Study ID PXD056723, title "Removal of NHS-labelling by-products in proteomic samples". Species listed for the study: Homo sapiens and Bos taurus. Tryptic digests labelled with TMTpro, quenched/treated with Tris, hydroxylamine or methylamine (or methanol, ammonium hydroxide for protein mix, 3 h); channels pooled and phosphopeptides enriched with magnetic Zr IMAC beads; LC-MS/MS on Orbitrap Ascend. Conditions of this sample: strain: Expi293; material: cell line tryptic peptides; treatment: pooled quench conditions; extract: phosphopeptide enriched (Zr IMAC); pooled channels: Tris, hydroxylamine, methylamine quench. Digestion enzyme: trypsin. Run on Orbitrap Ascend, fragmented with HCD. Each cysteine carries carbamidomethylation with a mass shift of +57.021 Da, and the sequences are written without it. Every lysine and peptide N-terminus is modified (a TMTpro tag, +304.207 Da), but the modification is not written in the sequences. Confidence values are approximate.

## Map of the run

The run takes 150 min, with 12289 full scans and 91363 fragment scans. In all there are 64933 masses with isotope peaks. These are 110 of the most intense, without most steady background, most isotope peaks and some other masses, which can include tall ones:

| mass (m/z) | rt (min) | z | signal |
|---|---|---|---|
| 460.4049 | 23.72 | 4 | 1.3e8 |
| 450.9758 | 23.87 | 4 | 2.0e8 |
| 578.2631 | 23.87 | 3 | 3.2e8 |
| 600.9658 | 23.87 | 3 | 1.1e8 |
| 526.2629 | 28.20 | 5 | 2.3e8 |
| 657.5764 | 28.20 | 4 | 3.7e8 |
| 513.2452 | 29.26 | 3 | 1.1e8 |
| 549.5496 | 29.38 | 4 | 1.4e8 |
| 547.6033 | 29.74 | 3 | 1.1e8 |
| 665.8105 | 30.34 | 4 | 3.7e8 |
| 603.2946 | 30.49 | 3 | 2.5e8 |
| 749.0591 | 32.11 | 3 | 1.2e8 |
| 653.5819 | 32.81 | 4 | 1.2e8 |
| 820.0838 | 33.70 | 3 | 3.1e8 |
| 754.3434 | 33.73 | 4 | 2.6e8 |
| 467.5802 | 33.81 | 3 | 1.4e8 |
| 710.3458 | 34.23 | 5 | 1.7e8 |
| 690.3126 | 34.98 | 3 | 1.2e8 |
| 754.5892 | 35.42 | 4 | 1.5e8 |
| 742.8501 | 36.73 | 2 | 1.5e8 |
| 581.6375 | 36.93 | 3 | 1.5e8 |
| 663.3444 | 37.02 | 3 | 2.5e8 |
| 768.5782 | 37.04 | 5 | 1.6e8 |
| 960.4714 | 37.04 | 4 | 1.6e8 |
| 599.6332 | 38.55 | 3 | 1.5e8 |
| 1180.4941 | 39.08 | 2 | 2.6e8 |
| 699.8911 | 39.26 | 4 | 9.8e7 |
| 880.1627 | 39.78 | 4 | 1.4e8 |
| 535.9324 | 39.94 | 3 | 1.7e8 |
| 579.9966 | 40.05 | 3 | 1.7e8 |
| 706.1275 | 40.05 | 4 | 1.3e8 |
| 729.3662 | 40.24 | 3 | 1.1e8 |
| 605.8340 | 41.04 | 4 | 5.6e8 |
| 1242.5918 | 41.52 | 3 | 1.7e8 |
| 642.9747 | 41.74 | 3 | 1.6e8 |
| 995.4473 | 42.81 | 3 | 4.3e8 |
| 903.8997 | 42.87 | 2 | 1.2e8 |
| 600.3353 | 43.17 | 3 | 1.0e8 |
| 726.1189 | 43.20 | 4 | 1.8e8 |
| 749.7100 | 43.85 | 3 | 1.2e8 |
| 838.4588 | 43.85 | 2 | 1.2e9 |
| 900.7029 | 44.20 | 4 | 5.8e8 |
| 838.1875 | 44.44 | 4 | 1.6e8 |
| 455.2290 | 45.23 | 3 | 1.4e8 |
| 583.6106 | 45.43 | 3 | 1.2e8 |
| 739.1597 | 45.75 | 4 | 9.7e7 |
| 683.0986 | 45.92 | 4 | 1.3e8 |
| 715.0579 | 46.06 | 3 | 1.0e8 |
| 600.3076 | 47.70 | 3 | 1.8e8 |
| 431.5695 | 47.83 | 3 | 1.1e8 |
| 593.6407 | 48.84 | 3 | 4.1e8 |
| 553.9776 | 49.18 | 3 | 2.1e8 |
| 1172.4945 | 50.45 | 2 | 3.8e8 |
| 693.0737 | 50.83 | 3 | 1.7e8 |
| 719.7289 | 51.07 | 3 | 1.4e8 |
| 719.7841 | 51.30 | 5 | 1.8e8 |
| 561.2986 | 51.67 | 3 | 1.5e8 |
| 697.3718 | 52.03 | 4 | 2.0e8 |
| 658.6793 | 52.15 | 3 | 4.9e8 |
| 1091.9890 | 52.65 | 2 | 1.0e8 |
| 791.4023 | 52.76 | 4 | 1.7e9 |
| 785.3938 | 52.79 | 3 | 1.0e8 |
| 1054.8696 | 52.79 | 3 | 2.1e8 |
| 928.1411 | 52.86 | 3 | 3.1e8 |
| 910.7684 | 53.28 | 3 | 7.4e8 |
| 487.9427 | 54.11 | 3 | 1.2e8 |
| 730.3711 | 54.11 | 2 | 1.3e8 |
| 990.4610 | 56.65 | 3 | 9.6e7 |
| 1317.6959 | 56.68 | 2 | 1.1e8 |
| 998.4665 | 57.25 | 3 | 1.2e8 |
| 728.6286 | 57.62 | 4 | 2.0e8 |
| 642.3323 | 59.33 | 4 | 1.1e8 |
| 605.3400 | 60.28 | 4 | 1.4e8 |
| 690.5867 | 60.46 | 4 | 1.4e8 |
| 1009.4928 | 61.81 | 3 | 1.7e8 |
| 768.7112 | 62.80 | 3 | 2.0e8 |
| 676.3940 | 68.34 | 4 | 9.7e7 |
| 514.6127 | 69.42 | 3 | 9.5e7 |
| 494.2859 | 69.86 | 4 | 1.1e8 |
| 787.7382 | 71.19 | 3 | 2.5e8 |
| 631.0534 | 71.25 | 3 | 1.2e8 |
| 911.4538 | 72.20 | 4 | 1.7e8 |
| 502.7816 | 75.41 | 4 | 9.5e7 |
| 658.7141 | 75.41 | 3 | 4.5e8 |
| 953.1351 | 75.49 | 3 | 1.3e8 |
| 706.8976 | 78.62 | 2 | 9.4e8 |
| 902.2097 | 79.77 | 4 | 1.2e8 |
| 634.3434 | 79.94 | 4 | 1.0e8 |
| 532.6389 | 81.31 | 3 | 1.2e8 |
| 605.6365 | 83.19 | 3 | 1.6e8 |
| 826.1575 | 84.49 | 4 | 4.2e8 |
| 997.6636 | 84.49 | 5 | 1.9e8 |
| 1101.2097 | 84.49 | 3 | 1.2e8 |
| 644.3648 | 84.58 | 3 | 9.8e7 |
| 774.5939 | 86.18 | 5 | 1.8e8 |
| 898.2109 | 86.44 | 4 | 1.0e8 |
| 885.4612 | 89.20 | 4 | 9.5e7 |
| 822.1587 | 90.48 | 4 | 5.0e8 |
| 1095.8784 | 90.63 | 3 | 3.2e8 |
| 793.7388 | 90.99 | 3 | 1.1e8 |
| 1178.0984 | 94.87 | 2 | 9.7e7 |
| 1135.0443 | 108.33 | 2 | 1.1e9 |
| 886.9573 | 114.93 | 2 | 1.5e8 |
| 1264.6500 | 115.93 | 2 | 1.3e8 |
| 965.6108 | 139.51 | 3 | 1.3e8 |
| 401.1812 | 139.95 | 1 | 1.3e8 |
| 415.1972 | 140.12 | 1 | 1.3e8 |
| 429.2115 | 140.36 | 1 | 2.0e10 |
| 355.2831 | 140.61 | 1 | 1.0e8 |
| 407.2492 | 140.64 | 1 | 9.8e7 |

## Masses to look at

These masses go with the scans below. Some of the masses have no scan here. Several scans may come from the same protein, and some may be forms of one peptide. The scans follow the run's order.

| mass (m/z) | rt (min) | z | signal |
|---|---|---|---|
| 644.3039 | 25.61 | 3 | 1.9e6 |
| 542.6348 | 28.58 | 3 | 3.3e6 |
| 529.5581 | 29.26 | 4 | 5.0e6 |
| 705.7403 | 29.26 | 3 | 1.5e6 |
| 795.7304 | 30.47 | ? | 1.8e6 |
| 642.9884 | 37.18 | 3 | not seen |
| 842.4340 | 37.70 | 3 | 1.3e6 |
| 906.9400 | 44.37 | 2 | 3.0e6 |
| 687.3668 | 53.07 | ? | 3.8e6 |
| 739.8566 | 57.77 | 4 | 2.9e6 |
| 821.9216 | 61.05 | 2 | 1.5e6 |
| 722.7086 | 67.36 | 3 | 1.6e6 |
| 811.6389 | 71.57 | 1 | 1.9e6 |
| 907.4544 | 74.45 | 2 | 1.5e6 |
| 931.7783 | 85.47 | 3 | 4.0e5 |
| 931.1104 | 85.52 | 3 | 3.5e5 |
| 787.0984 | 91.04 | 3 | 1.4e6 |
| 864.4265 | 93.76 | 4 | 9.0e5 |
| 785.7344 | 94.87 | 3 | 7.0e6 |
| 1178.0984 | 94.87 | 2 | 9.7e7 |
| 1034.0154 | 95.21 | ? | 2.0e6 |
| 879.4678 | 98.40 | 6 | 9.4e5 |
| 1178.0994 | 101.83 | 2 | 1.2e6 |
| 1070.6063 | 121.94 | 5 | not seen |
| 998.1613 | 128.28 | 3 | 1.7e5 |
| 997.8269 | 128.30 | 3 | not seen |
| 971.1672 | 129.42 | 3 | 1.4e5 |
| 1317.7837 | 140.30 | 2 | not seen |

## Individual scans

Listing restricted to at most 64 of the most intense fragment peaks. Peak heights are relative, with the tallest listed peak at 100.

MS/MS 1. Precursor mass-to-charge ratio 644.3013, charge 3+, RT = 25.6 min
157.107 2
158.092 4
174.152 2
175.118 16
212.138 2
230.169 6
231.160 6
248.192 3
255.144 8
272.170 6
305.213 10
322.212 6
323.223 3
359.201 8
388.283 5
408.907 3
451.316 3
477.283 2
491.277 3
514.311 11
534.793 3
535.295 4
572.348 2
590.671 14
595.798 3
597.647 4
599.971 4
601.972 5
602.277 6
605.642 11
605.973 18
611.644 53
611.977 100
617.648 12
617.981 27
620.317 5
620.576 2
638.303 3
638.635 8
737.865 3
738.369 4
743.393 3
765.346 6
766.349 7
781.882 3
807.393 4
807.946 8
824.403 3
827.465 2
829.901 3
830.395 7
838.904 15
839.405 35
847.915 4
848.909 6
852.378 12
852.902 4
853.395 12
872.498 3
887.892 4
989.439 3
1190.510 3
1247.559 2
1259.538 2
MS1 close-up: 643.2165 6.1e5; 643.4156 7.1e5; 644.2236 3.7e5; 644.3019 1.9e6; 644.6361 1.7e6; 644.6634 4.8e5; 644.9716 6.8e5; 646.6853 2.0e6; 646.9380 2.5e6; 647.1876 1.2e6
Leading candidate: RLS[Phospho]GGSHSYGGESPR
ID confidence: 0.95
From: Rap guanine nucleotide exchange factor 1 (RAPGEF1, Q13905)
Fragment annotation:
157.107: y1-18
158.092: y1-17
175.118: y1
231.160: b1^2
255.144: y2-17
272.170: y2
305.213: cleaved tag
322.212: b3-98^2
359.201: y3
491.277: b7-98^2
534.793: b8-98^2
535.295: b8-98^2 isotope
611.644: prec-98^3
611.977: prec-98^3 isotope
638.303: prec-18^3
737.865: b12-98^2
738.369: b12-98^2 isotope
765.346: y7
829.901: b14-98^2
852.378: y8
989.439: y9
1190.510: y12
1259.538: y13-98

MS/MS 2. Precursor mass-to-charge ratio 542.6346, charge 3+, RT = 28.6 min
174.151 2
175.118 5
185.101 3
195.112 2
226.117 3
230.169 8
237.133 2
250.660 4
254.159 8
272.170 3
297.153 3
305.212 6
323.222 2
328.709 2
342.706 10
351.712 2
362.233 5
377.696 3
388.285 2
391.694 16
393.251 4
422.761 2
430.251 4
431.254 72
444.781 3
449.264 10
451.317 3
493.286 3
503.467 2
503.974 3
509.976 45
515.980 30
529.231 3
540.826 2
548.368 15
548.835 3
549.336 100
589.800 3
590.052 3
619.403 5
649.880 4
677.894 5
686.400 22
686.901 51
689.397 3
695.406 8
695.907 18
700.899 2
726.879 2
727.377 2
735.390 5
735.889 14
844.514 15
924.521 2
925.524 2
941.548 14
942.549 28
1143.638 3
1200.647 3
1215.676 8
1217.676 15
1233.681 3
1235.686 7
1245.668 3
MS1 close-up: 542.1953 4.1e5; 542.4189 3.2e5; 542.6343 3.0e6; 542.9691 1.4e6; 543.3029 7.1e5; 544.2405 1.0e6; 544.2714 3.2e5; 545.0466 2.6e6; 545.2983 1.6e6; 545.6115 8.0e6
Leading candidate: GS[Phospho]PRPQAPK
ID confidence: 0.99
From: Nucleolar and coiled-body phosphoprotein 1 (NOLC1, Q14978)
Fragment annotation:
226.117: PQ internal
254.159: PR internal
297.153: PQA internal
305.212: cleaved tag
342.706: b4-98^2
362.233: b1
391.694: b4^2
422.761: y5^2
431.254: b2-98
451.317: y1
509.976: prec-98^3
529.231: b2
540.826: y7-17^2
548.368: y2
549.336: y7^2
619.403: y3
844.514: y5

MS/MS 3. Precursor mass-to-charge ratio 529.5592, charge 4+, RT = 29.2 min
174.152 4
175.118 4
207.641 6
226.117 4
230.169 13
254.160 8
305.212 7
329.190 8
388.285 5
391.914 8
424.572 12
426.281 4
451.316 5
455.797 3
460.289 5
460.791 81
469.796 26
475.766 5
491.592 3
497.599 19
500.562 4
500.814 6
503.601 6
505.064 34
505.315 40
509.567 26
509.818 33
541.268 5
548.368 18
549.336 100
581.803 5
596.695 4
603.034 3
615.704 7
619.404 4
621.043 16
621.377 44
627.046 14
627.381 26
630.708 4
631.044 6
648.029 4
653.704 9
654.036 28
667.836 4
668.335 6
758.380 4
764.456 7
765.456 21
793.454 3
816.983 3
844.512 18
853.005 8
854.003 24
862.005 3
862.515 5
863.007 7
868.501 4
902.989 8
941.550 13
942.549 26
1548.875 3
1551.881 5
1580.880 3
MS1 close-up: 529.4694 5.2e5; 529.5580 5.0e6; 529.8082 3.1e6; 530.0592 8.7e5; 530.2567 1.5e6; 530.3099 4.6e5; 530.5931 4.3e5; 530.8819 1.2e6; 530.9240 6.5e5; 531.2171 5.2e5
Compared with scan 2, this peptide measures about 489.33 Da heavier. Recurring here: scan 2's y1, y2, y3, y5 and y7^2.
Leading candidate: GKGS[Phospho]PRPQAPK
ID confidence: 0.99
From: Nucleolar and coiled-body phosphoprotein 1 (NOLC1, Q14978)
Fragment annotation:
305.212: cleaved tag
424.572: b6^3
426.281: b3^2
451.316: y1
460.791: b4-98^2
500.814: y6^2
505.064: prec-98^4
505.315: prec-98^4 isotope
548.368: y2
549.336: y7^2
619.404: y3
844.512: y5

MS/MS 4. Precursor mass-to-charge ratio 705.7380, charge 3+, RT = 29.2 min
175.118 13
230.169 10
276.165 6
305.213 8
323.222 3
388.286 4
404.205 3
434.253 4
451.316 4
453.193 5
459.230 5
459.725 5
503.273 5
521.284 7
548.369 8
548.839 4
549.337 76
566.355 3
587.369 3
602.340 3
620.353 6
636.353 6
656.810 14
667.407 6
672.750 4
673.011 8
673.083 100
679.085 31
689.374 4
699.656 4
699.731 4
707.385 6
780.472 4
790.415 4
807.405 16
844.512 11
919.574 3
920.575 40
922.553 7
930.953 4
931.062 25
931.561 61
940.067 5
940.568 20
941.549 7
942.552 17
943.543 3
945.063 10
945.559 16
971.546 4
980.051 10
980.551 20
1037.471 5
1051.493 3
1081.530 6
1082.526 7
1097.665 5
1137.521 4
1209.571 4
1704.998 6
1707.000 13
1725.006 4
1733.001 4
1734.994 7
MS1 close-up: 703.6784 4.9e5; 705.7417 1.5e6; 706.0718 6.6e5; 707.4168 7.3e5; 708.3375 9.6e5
Same neutral mass as scan 3, in a different charge state and at about the same time. Recurring here: scan 3's y1, y2, y5 and y7^2.
Leading candidate: GKGS[Phospho]PRPQAPK
ID confidence: 0.90
From: Nucleolar and coiled-body phosphoprotein 1 (NOLC1, Q14978)
Fragment annotation:
305.213: cleaved tag
451.316: y1
548.369: y2
549.337: y7^2
587.369: b6-98^2
636.353: b6^2
673.083: prec-98^3
699.731: prec-18^3
844.512: y5
920.575: b4-98
1097.665: y7

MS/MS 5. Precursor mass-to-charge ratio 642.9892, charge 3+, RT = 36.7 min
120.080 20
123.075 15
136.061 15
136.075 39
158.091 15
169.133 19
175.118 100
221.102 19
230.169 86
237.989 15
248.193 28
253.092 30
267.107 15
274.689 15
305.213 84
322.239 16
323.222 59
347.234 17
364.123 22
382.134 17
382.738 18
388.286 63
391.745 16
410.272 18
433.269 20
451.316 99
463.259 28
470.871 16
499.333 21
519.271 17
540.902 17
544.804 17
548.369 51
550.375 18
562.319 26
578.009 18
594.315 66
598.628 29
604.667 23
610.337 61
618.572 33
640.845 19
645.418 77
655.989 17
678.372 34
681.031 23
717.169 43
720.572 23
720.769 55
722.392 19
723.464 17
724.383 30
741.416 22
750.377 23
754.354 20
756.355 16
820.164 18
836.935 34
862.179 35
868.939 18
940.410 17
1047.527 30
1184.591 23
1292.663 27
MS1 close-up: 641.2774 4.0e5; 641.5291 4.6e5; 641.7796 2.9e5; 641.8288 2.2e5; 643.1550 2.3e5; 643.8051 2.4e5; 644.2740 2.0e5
Leading candidate: QS[Phospho]NSSSGLHPPK
ID confidence: 0.65
Close rivals: QSNS[Phospho]SSGLHPPK, 0.15; QSNSS[Phospho]SGLHPPK, 0.05
Positional isomers that this scan does not fully resolve.
From: DmX-like protein 1 (DMXL1, Q9Y485)
Fragment annotation (first sequence):
274.689: y2^2
305.213: cleaved tag
323.222: y3^2
391.745: y4^2
433.269: b1
451.316: y1
548.369: y2
610.337: prec-98^3
645.418: y3
1047.527: b8-98
1184.591: b9-98

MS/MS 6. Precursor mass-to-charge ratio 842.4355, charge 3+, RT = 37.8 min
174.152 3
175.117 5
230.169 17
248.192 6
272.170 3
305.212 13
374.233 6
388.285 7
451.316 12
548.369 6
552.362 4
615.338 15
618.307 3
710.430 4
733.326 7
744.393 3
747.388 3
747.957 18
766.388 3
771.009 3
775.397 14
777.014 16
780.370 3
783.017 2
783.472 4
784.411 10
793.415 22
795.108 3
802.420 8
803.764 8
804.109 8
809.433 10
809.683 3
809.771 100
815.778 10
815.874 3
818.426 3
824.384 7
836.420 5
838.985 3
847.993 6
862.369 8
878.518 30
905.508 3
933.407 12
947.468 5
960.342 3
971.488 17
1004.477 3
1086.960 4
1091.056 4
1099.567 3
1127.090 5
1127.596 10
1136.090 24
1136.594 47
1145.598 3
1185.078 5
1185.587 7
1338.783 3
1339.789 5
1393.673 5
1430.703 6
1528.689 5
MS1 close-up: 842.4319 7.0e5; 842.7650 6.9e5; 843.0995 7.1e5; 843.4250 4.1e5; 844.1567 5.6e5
Leading candidate: S[Phospho]EDDEAPSKPAGTTK
ID confidence: 0.99
From: Nucleolar and coiled-body phosphoprotein 1 (NOLC1, Q14978)
Fragment annotation:
305.212: cleaved tag
451.316: y1
552.362: y2
710.430: y4
733.326: b4-98
747.957: y9^2
775.397: b9-98^2
783.472: y10^2
809.771: prec-98^3
815.874: b9-17^2
824.384: b9^2
836.420: prec-18^3
838.985: y11-18^2
847.993: y11^2
862.369: b5-98
878.518: y6
905.508: y12^2
933.407: b6-98
960.342: b5

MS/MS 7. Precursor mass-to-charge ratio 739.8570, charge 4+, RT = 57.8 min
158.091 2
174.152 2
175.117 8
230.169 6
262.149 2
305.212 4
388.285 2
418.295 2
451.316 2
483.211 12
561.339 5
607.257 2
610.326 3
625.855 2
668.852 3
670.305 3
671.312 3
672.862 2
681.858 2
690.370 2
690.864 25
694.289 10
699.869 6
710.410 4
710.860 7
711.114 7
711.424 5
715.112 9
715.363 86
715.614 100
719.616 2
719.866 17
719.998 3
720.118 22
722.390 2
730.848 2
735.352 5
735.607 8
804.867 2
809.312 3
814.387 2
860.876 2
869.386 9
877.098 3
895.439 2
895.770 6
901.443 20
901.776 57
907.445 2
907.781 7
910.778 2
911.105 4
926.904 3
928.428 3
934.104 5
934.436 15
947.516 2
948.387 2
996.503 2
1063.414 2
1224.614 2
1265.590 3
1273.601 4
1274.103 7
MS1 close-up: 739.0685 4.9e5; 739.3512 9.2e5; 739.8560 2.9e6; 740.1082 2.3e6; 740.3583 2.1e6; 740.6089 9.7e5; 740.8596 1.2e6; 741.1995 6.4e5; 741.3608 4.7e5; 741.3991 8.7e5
Leading candidate: LS[Phospho]KSDEQLSSLDRDSGQCSR
ID confidence: 0.60
Close rivals: LSKS[Phospho]DEQLSSLDRDSGQCSR, 0.35
Positional isomers that this scan does not fully resolve.
From: Rap guanine nucleotide exchange factor 1 (RAPGEF1, Q13905)
Fragment annotation (first sequence):
158.091: y1-17
175.117: y1
262.149: y2
305.212: cleaved tag
418.295: b1
483.211: y8^2
561.339: b5-98^2
607.257: y5
610.326: b5^2
625.855: b6-98^2
694.289: y6
715.363: prec-98^4
715.614: prec-98^4 isotope
735.352: prec-18^4
735.607: prec-17^4
804.867: y14^2
809.312: y7
860.876: y15-17^2
869.386: y15^2
926.904: y16^2
947.516: b12-98^2
948.387: y8-17
996.503: b12^2
1063.414: y9-17

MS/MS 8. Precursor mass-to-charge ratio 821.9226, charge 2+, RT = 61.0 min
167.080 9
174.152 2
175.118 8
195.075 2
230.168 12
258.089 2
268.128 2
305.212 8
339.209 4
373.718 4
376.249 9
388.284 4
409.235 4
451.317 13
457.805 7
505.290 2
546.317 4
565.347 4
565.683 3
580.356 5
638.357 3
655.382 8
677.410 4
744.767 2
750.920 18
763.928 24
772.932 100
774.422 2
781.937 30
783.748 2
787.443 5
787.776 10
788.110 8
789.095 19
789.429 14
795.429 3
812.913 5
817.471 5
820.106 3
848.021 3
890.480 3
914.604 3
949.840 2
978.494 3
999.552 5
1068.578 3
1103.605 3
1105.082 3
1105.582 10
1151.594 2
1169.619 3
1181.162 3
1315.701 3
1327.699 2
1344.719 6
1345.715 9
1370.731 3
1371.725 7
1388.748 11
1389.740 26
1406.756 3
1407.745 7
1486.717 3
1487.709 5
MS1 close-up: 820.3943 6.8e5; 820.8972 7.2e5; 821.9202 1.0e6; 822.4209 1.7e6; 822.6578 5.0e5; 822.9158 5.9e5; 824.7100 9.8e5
Leading candidate: ATS[Phospho]GSSLPVGINR
ID confidence: 0.70
Close rivals: AT[Phospho]SGSSLPVGINR, 0.05; ATSGS[Phospho]SLPVGINR, 0.05; ATSGSS[Phospho]LPVGINR, 0.05
Positional isomers that this scan does not fully resolve.
From: Rap guanine nucleotide exchange factor 1 (RAPGEF1, Q13905)
Fragment annotation (first sequence):
175.118: y1
305.212: cleaved tag
376.249: b1
546.317: b3-98
638.357: y6-17
655.382: y6
772.932: prec-98^2
812.913: prec-18^2
890.480: b7-98
999.552: y10
1068.578: y11-98
1169.619: y12-98

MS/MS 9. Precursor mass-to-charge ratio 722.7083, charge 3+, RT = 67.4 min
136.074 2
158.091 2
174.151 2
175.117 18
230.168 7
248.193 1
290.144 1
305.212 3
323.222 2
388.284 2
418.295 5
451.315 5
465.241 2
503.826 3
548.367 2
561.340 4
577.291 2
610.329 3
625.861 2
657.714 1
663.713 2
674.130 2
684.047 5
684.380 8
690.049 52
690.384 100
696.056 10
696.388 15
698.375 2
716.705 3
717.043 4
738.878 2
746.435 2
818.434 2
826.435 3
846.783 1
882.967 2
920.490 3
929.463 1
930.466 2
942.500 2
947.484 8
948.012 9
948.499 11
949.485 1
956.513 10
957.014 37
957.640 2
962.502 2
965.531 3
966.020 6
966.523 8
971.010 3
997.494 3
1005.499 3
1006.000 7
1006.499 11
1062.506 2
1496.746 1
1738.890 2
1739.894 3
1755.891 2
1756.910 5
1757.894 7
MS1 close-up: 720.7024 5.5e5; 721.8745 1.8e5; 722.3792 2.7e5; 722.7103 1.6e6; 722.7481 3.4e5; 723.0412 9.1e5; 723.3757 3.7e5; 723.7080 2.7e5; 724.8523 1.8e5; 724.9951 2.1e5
Leading candidate: LSKS[Phospho]DEQLSSLDR
ID confidence: 0.55
Close rivals: LS[Phospho]KSDEQLSSLDR, 0.40
Positional isomers that this scan does not fully resolve.
From: Rap guanine nucleotide exchange factor 1 (RAPGEF1, Q13905)
Fragment annotation (first sequence):
158.091: y1-17
175.117: y1
290.144: y2
305.212: cleaved tag
418.295: b1
465.241: y8-18^2
503.826: b4-98^2
561.340: b5-98^2
577.291: y5
610.329: b5^2
625.861: b6-98^2
690.049: prec-98^3
690.384: y6
716.705: prec-18^3
717.043: prec-17^3
738.878: b7^2
746.435: b8-98^2
818.434: y7
929.463: y8-18
947.484: y8
1062.506: y9

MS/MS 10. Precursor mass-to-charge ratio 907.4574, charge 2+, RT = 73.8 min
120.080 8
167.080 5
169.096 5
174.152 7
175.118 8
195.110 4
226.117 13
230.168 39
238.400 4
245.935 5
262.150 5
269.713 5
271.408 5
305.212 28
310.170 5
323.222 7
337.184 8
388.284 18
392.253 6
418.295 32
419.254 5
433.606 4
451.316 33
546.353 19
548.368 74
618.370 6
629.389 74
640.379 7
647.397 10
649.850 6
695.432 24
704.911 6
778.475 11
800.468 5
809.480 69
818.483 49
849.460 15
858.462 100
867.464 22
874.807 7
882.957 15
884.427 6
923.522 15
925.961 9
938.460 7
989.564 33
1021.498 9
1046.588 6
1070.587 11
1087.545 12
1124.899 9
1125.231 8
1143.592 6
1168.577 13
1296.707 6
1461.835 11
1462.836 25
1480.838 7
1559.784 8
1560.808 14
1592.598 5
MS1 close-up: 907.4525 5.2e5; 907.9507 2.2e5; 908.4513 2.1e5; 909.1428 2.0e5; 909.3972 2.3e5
Leading candidate: LQT[Phospho]PNT[Phospho]FPK
ID confidence: 0.99
From: Nucleolar and coiled-body phosphoprotein 1 (NOLC1, Q14978)
Fragment annotation:
120.080: F immonium
305.212: cleaved tag
418.295: b1
451.316: y1
546.353: b2
548.368: y2
629.389: b3-98
695.432: y3
778.475: y4-98
858.462: prec-98^2
938.460: b5
989.564: y6-98
1021.498: b6-98
1087.545: y6

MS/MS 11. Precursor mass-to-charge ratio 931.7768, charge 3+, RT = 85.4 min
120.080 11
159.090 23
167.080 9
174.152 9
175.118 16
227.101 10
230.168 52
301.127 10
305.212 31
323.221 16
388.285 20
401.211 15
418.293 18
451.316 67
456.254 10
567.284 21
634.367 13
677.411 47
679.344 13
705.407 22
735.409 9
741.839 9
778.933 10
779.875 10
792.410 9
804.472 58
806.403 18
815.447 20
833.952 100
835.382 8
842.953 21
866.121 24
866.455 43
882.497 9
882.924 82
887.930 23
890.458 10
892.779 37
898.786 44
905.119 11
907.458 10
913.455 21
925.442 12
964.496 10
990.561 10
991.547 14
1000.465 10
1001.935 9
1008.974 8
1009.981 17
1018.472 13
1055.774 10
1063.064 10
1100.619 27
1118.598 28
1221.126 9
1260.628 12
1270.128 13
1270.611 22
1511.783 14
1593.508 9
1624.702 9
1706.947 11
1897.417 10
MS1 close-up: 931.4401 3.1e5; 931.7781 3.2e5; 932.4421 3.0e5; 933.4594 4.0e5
Leading candidate: LSEAVWQPEEHYSSS[Phospho]PEK isolated at M+2
ID confidence: 0.70
Close rivals: LSEAVWQPEEHYS[Phospho]SSPEK isolated at M+2, 0.15; LSEAVWQPEEHYSS[Phospho]SPEK isolated at M+2, 0.05
Positional isomers that this scan does not fully resolve.
From: DmX-like protein 1 (DMXL1, Q9Y485)
Fragment annotation (first sequence):
159.090: W immonium
305.212: cleaved tag
418.293: b1
451.316: y1
634.367: b3
677.411: y3
705.407: b4
804.472: b5
925.442: prec-17^3
990.561: b6
1000.465: y6-18
1008.974: b15-98^2
1018.472: y6
1118.598: b7

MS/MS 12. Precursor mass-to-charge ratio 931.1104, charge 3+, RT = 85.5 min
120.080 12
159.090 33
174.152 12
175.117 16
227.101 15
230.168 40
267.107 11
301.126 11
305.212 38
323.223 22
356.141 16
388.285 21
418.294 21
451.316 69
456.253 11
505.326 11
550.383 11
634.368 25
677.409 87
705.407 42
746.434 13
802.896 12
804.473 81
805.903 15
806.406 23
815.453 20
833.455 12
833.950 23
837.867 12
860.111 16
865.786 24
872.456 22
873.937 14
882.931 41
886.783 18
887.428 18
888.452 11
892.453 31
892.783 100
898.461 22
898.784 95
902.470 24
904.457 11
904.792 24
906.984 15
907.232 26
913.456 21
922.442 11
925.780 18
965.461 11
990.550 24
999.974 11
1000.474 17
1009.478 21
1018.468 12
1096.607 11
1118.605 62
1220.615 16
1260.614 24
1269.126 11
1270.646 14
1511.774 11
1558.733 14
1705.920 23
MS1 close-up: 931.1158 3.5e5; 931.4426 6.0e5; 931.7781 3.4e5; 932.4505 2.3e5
Leading candidate: LSEAVWQPEEHYSSS[Phospho]PEK
ID confidence: 0.75
Close rivals: LSEAVWQPEEHYSS[Phospho]SPEK, 0.15; LSEAVWQPEEHYS[Phospho]SSPEK, 0.05
Positional isomers that this scan does not fully resolve.
From: DmX-like protein 1 (DMXL1, Q9Y485)
Fragment annotation (first sequence):
159.090: W immonium
305.212: cleaved tag
356.141: PEE internal
418.294: b1
451.316: y1
505.326: b2
634.368: b3
677.409: y3
705.407: b4
746.434: y4-98
804.473: b5
805.903: b11^2
806.406: b11^2 isotope
833.455: y5-98
887.428: b12^2
898.461: prec-98^3
922.442: b13-17^2
965.461: b14-18^2
990.550: b6
1018.468: y6
1118.605: b7
1220.615: y8-98

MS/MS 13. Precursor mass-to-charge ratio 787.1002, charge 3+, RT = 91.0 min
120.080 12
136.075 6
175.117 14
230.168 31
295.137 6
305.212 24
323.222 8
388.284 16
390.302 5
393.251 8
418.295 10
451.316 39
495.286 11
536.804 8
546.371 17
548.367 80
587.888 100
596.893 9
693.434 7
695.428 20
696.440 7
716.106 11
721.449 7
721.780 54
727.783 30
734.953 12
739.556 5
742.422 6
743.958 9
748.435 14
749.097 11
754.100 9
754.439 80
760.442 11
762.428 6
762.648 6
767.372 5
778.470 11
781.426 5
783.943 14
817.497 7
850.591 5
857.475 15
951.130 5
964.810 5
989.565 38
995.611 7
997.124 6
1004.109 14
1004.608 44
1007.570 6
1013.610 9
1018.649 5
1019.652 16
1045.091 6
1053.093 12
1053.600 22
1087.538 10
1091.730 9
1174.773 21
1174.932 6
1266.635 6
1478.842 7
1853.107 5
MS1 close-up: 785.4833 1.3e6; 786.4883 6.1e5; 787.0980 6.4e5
Compared with scan 10, this peptide measures about 545.38 Da heavier. Shared peaks include scan 10's b1, y1, y2, y3 and y6. Moved by the same mass: scan 10's b2 to 1091.730 (b4 here).
Leading candidate: IKLQT[Phospho]PNT[Phospho]FPK
ID confidence: 0.99
From: Nucleolar and coiled-body phosphoprotein 1 (NOLC1, Q14978)
Fragment annotation:
120.080: F immonium
305.212: cleaved tag
390.302: a1
418.295: b1
451.316: y1
495.286: y6-98^2
546.371: b4^2
548.367: y2
587.888: b5-98^2
693.434: b7-98^2
695.428: y3
742.422: b7^2
754.439: prec-98^3
778.470: y4-98
781.426: prec-17^3
783.943: b8-98^2
850.591: b2
857.475: b9-98^2
989.565: y6-98
1087.538: y6
1091.730: b4
1174.773: b5-98

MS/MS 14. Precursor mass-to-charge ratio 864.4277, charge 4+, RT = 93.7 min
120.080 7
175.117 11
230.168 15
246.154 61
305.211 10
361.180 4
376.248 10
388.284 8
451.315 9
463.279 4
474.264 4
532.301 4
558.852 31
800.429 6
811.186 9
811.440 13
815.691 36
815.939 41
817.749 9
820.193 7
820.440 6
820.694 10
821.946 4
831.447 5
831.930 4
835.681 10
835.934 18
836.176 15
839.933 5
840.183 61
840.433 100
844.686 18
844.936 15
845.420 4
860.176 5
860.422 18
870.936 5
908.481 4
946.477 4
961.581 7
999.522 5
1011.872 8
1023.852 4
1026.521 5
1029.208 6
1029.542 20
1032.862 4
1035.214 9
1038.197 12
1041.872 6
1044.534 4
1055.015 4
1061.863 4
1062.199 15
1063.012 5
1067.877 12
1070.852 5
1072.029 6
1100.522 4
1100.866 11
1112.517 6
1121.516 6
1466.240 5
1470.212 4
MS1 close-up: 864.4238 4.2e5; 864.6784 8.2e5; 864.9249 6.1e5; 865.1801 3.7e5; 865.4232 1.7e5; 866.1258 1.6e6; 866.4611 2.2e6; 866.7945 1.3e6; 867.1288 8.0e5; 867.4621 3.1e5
Leading candidate: ASS[Phospho]FLDTSKDCSPSS[Phospho]PLKLDAR
ID confidence: 0.40
Close rivals: ASS[Phospho]FLDTSKDCS[Phospho]PSSPLKLDAR, 0.15; ASSFLDTS[Phospho]KDCSPSS[Phospho]PLKLDAR, 0.10; ASS[Phospho]FLDTSKDCSPS[Phospho]SPLKLDAR, 0.05
Positional isomers that this scan does not fully resolve.
From: DmX-like protein 1 (DMXL1, Q9Y485), if the peptide is right
Fragment annotation (first sequence):
120.080: F immonium
175.117: y1
246.154: y2
305.211: cleaved tag
361.180: y3
376.248: b1
463.279: b2
474.264: y4
532.301: b3-98
558.852: y7^2
821.946: b10-98^2
839.933: prec-98^4
860.176: prec-17^4
860.422: prec-17^4 isotope
870.936: b10^2

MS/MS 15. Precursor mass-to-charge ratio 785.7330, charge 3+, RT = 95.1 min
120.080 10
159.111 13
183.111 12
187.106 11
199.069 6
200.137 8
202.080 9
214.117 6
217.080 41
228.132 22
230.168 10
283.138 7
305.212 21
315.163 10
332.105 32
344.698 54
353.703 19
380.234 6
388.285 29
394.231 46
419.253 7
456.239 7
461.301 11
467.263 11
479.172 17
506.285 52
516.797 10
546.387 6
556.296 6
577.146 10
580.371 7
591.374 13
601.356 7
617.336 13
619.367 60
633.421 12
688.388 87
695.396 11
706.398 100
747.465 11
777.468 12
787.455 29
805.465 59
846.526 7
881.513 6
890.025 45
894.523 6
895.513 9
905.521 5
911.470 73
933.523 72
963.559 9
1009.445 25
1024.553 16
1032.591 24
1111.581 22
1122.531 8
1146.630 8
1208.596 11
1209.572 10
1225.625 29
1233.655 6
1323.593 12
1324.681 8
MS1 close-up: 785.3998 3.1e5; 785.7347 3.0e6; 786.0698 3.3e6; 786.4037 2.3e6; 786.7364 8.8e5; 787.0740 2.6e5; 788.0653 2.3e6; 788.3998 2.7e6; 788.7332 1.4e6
Leading candidate: GGSISVQVNSIKFDS[Phospho]E
ID confidence: 0.99
From: Nucleolar and coiled-body phosphoprotein 1 (NOLC1, Q14978)
Fragment annotation:
120.080: F immonium
159.111: SV-28 internal
187.106: SV internal
200.137: VQ-28 internal
202.080: NS internal
214.117: VN internal
217.080: y2-98
228.132: VQ internal
305.212: cleaved tag
315.163: SVQ internal
332.105: y3-98
419.253: b2
456.239: y5-98^2
479.172: y4-98
506.285: b3
546.387: IK internal
556.296: y7-98^2
577.146: y4
580.371: KF internal
591.374: a4
601.356: b4-18
619.367: b4
633.421: SIK internal
688.388: b5-18
695.396: KFD internal
706.398: b5
747.465: NSIK internal
777.468: a6
787.455: b6-18
805.465: b6
881.513: b12-17^2
890.025: b12^2
911.470: y5-98
933.523: b7
963.559: b13^2
1009.445: y5
1024.553: y6-98
1032.591: b8
1111.581: y7-98
1122.531: y6
1146.630: b9
1225.625: y8-98
1233.655: b10
1323.593: y8
1324.681: y9-98

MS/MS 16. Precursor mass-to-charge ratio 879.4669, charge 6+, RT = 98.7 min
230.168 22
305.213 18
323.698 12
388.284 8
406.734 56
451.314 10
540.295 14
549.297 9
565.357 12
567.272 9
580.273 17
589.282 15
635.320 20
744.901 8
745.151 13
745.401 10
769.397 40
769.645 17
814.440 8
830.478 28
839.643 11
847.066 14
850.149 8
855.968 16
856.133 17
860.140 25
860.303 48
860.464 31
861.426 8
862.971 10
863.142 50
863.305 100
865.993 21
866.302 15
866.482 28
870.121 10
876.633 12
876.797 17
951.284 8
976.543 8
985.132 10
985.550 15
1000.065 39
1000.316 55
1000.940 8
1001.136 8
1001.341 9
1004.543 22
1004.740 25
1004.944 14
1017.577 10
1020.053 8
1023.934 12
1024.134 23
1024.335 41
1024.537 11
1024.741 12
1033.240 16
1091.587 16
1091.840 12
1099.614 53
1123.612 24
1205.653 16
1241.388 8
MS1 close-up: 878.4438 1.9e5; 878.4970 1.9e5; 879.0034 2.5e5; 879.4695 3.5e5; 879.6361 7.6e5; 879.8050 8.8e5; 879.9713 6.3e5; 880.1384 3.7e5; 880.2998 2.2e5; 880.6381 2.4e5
Leading candidate: QGRPS[Phospho]PTS[Phospho]PVKPSSPASKPDGPAELPLTDREVEILNK
ID confidence: 0.30
Close rivals: QGRPS[Phospho]PTSPVKPSS[Phospho]PASKPDGPAELPLTDREVEILNK, 0.20; QGRPSPTS[Phospho]PVKPSS[Phospho]PASKPDGPAELPLTDREVEILNK, 0.15; QGRPS[Phospho]PTSPVKPSSPAS[Phospho]KPDGPAELPLTDREVEILNK, 0.05
Positional isomers that this scan does not fully resolve.
From: Rap guanine nucleotide exchange factor 1 (RAPGEF1, Q13905), if the peptide is right
Fragment annotation (first sequence):
305.213: cleaved tag
323.698: b3^2
406.734: b5-98^2
451.314: y1
565.357: y2
589.282: b8-98^2
635.320: b11^3
863.142: prec-98^6
863.305: prec-98^6 isotope
865.993: y12^2
876.633: prec-17^6
876.797: prec-17^6 isotope
1033.240: y23^3
1099.614: y17^2
1123.612: y26^3
1205.653: y19^2

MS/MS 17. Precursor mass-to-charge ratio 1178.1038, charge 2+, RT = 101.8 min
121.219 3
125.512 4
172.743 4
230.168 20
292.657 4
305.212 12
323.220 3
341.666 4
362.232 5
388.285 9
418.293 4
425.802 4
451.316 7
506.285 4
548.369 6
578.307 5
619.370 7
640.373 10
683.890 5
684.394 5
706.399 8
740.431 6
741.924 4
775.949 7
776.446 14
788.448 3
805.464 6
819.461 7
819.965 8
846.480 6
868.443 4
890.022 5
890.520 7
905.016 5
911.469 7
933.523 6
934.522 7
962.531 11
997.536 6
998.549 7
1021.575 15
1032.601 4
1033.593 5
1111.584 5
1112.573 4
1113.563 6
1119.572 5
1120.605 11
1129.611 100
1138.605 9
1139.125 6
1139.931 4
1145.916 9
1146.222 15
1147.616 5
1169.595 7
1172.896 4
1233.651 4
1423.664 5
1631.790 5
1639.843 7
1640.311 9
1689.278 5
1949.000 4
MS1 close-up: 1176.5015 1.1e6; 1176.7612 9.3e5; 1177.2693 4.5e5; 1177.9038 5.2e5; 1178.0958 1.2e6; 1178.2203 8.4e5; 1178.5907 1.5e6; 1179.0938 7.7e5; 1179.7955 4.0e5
Same neutral mass as scan 15, in a different charge state, but 7 min later. The peaks in common include that scan's b3, b4, b5, b6, b7, b8, b10 and b12^2.
Leading candidate: GGSISVQVNSIKFDS[Phospho]E
ID confidence: 0.99
From: Nucleolar and coiled-body phosphoprotein 1 (NOLC1, Q14978)
Fragment annotation:
305.212: cleaved tag
362.232: b1
506.285: b3
619.370: b4
706.399: b5
805.464: b6
890.022: b12^2
890.520: b12^2 isotope
911.469: y5-98
933.523: b7
934.522: b7 isotope
1032.601: b8
1111.584: y7-98
1129.611: b9-17
1169.595: prec-17^2
1233.651: b10
1631.790: y11-18

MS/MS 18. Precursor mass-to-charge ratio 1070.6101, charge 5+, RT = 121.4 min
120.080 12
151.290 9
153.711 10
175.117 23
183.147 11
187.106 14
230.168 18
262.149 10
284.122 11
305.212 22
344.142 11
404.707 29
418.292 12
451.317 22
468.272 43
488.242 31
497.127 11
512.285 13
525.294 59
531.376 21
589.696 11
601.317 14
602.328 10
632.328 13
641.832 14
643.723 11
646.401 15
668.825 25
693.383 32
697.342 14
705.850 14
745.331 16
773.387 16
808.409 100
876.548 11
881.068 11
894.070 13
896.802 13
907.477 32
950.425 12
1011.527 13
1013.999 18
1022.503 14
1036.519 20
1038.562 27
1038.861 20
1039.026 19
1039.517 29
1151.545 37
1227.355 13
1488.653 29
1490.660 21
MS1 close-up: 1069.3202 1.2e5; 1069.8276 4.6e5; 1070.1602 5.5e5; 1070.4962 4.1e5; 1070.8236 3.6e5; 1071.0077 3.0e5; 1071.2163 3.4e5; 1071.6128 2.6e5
Leading candidate: no confident match

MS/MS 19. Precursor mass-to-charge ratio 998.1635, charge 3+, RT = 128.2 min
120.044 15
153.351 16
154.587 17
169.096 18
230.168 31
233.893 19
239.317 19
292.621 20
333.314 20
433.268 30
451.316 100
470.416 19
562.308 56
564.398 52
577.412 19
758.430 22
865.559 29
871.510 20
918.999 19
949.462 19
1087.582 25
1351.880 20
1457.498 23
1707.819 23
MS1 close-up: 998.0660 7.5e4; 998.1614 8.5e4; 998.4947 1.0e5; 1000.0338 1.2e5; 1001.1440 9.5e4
Leading candidate: QEPVITDSYSGS[Phospho]T[Phospho]PSITSLIK isolated at M+1
ID confidence: 0.10
Close rivals: QEPVITDS[Phospho]YSGST[Phospho]PSITSLIK isolated at M+1, 0.10; QEPVITDSYS[Phospho]GST[Phospho]PSITSLIK isolated at M+1, 0.10; QEPVITDSYSGST[Phospho]PS[Phospho]ITSLIK isolated at M+1, 0.10
Positional isomers that this scan does not fully resolve.
From: DmX-like protein 1 (DMXL1, Q9Y485), if the peptide is right
Fragment annotation (first sequence):
433.268: b1
451.316: y1
562.308: b2
564.398: y2
758.430: b4
865.559: y5
871.510: b5
1087.582: b7

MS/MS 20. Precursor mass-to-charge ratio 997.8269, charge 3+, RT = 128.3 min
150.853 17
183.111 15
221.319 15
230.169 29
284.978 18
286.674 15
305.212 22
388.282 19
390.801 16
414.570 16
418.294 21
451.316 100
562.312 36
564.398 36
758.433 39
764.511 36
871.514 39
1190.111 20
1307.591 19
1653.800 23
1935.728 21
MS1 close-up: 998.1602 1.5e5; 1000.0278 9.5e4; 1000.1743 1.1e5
Leading candidate: QEPVITDS[Phospho]YSGST[Phospho]PSITSLIK
ID confidence: 0.10
Close rivals: QEPVITDS[Phospho]YSGSTPS[Phospho]ITSLIK, 0.05; QEPVITDSYSGS[Phospho]T[Phospho]PSITSLIK, 0.05; QEPVITDSYSGST[Phospho]PS[Phospho]ITSLIK, 0.05
Positional isomers that this scan does not fully resolve.
From: DmX-like protein 1 (DMXL1, Q9Y485), if the peptide is right
Fragment annotation (first sequence):
305.212: cleaved tag
451.316: y1
562.312: b2
564.398: y2
758.433: b4
764.511: y4
871.514: b5

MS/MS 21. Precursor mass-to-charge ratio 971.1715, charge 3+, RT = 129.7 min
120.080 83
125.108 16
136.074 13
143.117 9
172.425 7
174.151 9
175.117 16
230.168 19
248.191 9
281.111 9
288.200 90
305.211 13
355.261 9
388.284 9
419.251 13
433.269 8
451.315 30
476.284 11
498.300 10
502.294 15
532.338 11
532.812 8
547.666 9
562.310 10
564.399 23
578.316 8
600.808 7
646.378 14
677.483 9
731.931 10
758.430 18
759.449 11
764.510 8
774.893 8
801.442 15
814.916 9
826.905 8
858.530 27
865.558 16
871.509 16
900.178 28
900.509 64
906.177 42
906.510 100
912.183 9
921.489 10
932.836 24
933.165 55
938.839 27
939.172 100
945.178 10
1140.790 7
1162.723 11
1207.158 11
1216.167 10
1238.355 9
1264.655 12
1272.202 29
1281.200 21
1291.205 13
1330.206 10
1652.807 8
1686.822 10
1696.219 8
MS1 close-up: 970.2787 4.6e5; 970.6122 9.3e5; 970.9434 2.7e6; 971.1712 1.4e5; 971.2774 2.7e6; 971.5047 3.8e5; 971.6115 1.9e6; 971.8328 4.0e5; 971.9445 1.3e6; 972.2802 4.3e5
Leading candidate: QEPVITDSY[Phospho]SGSTPSITSLIK
ID confidence: 0.40
Close rivals: QEPVITDS[Phospho]YSGSTPSITSLIK, 0.15; QEPVIT[Phospho]DSYSGSTPSITSLIK, 0.10; QEPVITDSYSGST[Phospho]PSITSLIK, 0.10
Positional isomers that this scan does not fully resolve.
From: DmX-like protein 1 (DMXL1, Q9Y485), if the peptide is right
Fragment annotation (first sequence):
136.074: Y immonium
305.211: cleaved tag
433.269: b1
451.315: y1
562.310: b2
564.399: y2
677.483: y3
758.430: b4
764.510: y4
865.558: y5
871.509: b5
1162.723: y8

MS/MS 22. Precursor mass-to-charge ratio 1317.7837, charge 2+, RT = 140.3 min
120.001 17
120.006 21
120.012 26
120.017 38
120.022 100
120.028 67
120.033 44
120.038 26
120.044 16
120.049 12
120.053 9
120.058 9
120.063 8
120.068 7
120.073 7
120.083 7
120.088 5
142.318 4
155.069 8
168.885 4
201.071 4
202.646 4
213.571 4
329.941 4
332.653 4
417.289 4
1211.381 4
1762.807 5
Leading candidate: no reliable match

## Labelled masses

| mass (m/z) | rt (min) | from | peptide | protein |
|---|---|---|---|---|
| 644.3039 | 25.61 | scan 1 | RLS[Phospho]GGSHSYGGESPR | RAPGEF1 |
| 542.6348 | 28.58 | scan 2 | GS[Phospho]PRPQAPK | NOLC1 |
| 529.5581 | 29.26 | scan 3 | GKGS[Phospho]PRPQAPK | NOLC1 |
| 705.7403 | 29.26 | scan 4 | GKGS[Phospho]PRPQAPK | NOLC1 |
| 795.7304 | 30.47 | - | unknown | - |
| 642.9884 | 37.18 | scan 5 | QS[Phospho]NSSSGLHPPK (site uncertain) | DMXL1 |
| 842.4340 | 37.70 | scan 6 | S[Phospho]EDDEAPSKPAGTTK | NOLC1 |
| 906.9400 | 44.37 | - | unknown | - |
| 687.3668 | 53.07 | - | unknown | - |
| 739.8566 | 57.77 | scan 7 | LS[Phospho]KSDEQLSSLDRDSGQCSR (site uncertain) | RAPGEF1 |
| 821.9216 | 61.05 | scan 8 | ATS[Phospho]GSSLPVGINR (site uncertain) | RAPGEF1 |
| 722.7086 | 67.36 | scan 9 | LSKS[Phospho]DEQLSSLDR (site uncertain) | RAPGEF1 |
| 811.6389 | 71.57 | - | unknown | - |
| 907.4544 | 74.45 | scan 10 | LQT[Phospho]PNT[Phospho]FPK | NOLC1 |
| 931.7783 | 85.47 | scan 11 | LSEAVWQPEEHYSSS[Phospho]PEK isolated at M+2 (site uncertain) | DMXL1 |
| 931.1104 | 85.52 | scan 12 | LSEAVWQPEEHYSSS[Phospho]PEK (site uncertain) | DMXL1 |
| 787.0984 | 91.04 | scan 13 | IKLQT[Phospho]PNT[Phospho]FPK | NOLC1 |
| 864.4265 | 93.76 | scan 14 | ASS[Phospho]FLDTSKDCSPSS[Phospho]PLKLDAR (only a guess) | DMXL1, if the peptide is right |
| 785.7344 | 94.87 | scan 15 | GGSISVQVNSIKFDS[Phospho]E | NOLC1 |
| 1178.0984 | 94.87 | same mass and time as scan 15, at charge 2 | GGSISVQVNSIKFDS[Phospho]E | NOLC1 |
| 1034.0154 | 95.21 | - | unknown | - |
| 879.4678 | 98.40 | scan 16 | QGRPS[Phospho]PTS[Phospho]PVKPSSPASKPDGPAELPLTDREVEILNK (only a guess) | RAPGEF1, if the peptide is right |
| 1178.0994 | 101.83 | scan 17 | GGSISVQVNSIKFDS[Phospho]E | NOLC1 |
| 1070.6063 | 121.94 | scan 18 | unknown | - |
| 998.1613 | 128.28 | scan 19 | QEPVITDSYSGS[Phospho]T[Phospho]PSITSLIK isolated at M+1 (only a guess) | DMXL1, if the peptide is right |
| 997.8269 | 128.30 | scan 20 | QEPVITDS[Phospho]YSGST[Phospho]PSITSLIK (only a guess) | DMXL1, if the peptide is right |
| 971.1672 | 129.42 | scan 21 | QEPVITDSY[Phospho]SGSTPSITSLIK (only a guess) | DMXL1, if the peptide is right |
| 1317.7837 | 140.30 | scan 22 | unknown | - |

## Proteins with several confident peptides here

- Scans 1, 7, 8 and 9: 4 peptides of Rap guanine nucleotide exchange factor 1 (RAPGEF1, Q13905). These scans cover residues 309-321, 333-347 and 357-376 of its 1077 residues. Scan 16 may belong here too.
- Scans 2, 3, 4, 6, 10, 13, 15 and 17: 6 peptides of Nucleolar and coiled-body phosphoprotein 1 (NOLC1, Q14978). These scans cover residues 371-385, 535-545, 603-613 and 684-699 of its 699 residues.
- Scans 5, 11 and 12: 2 peptides of DmX-like protein 1 (DMXL1, Q9Y485). These scans cover residues 904-921 and 1268-1279 of its 3027 residues. Scans 14, 19, 20 and 21 may belong here too.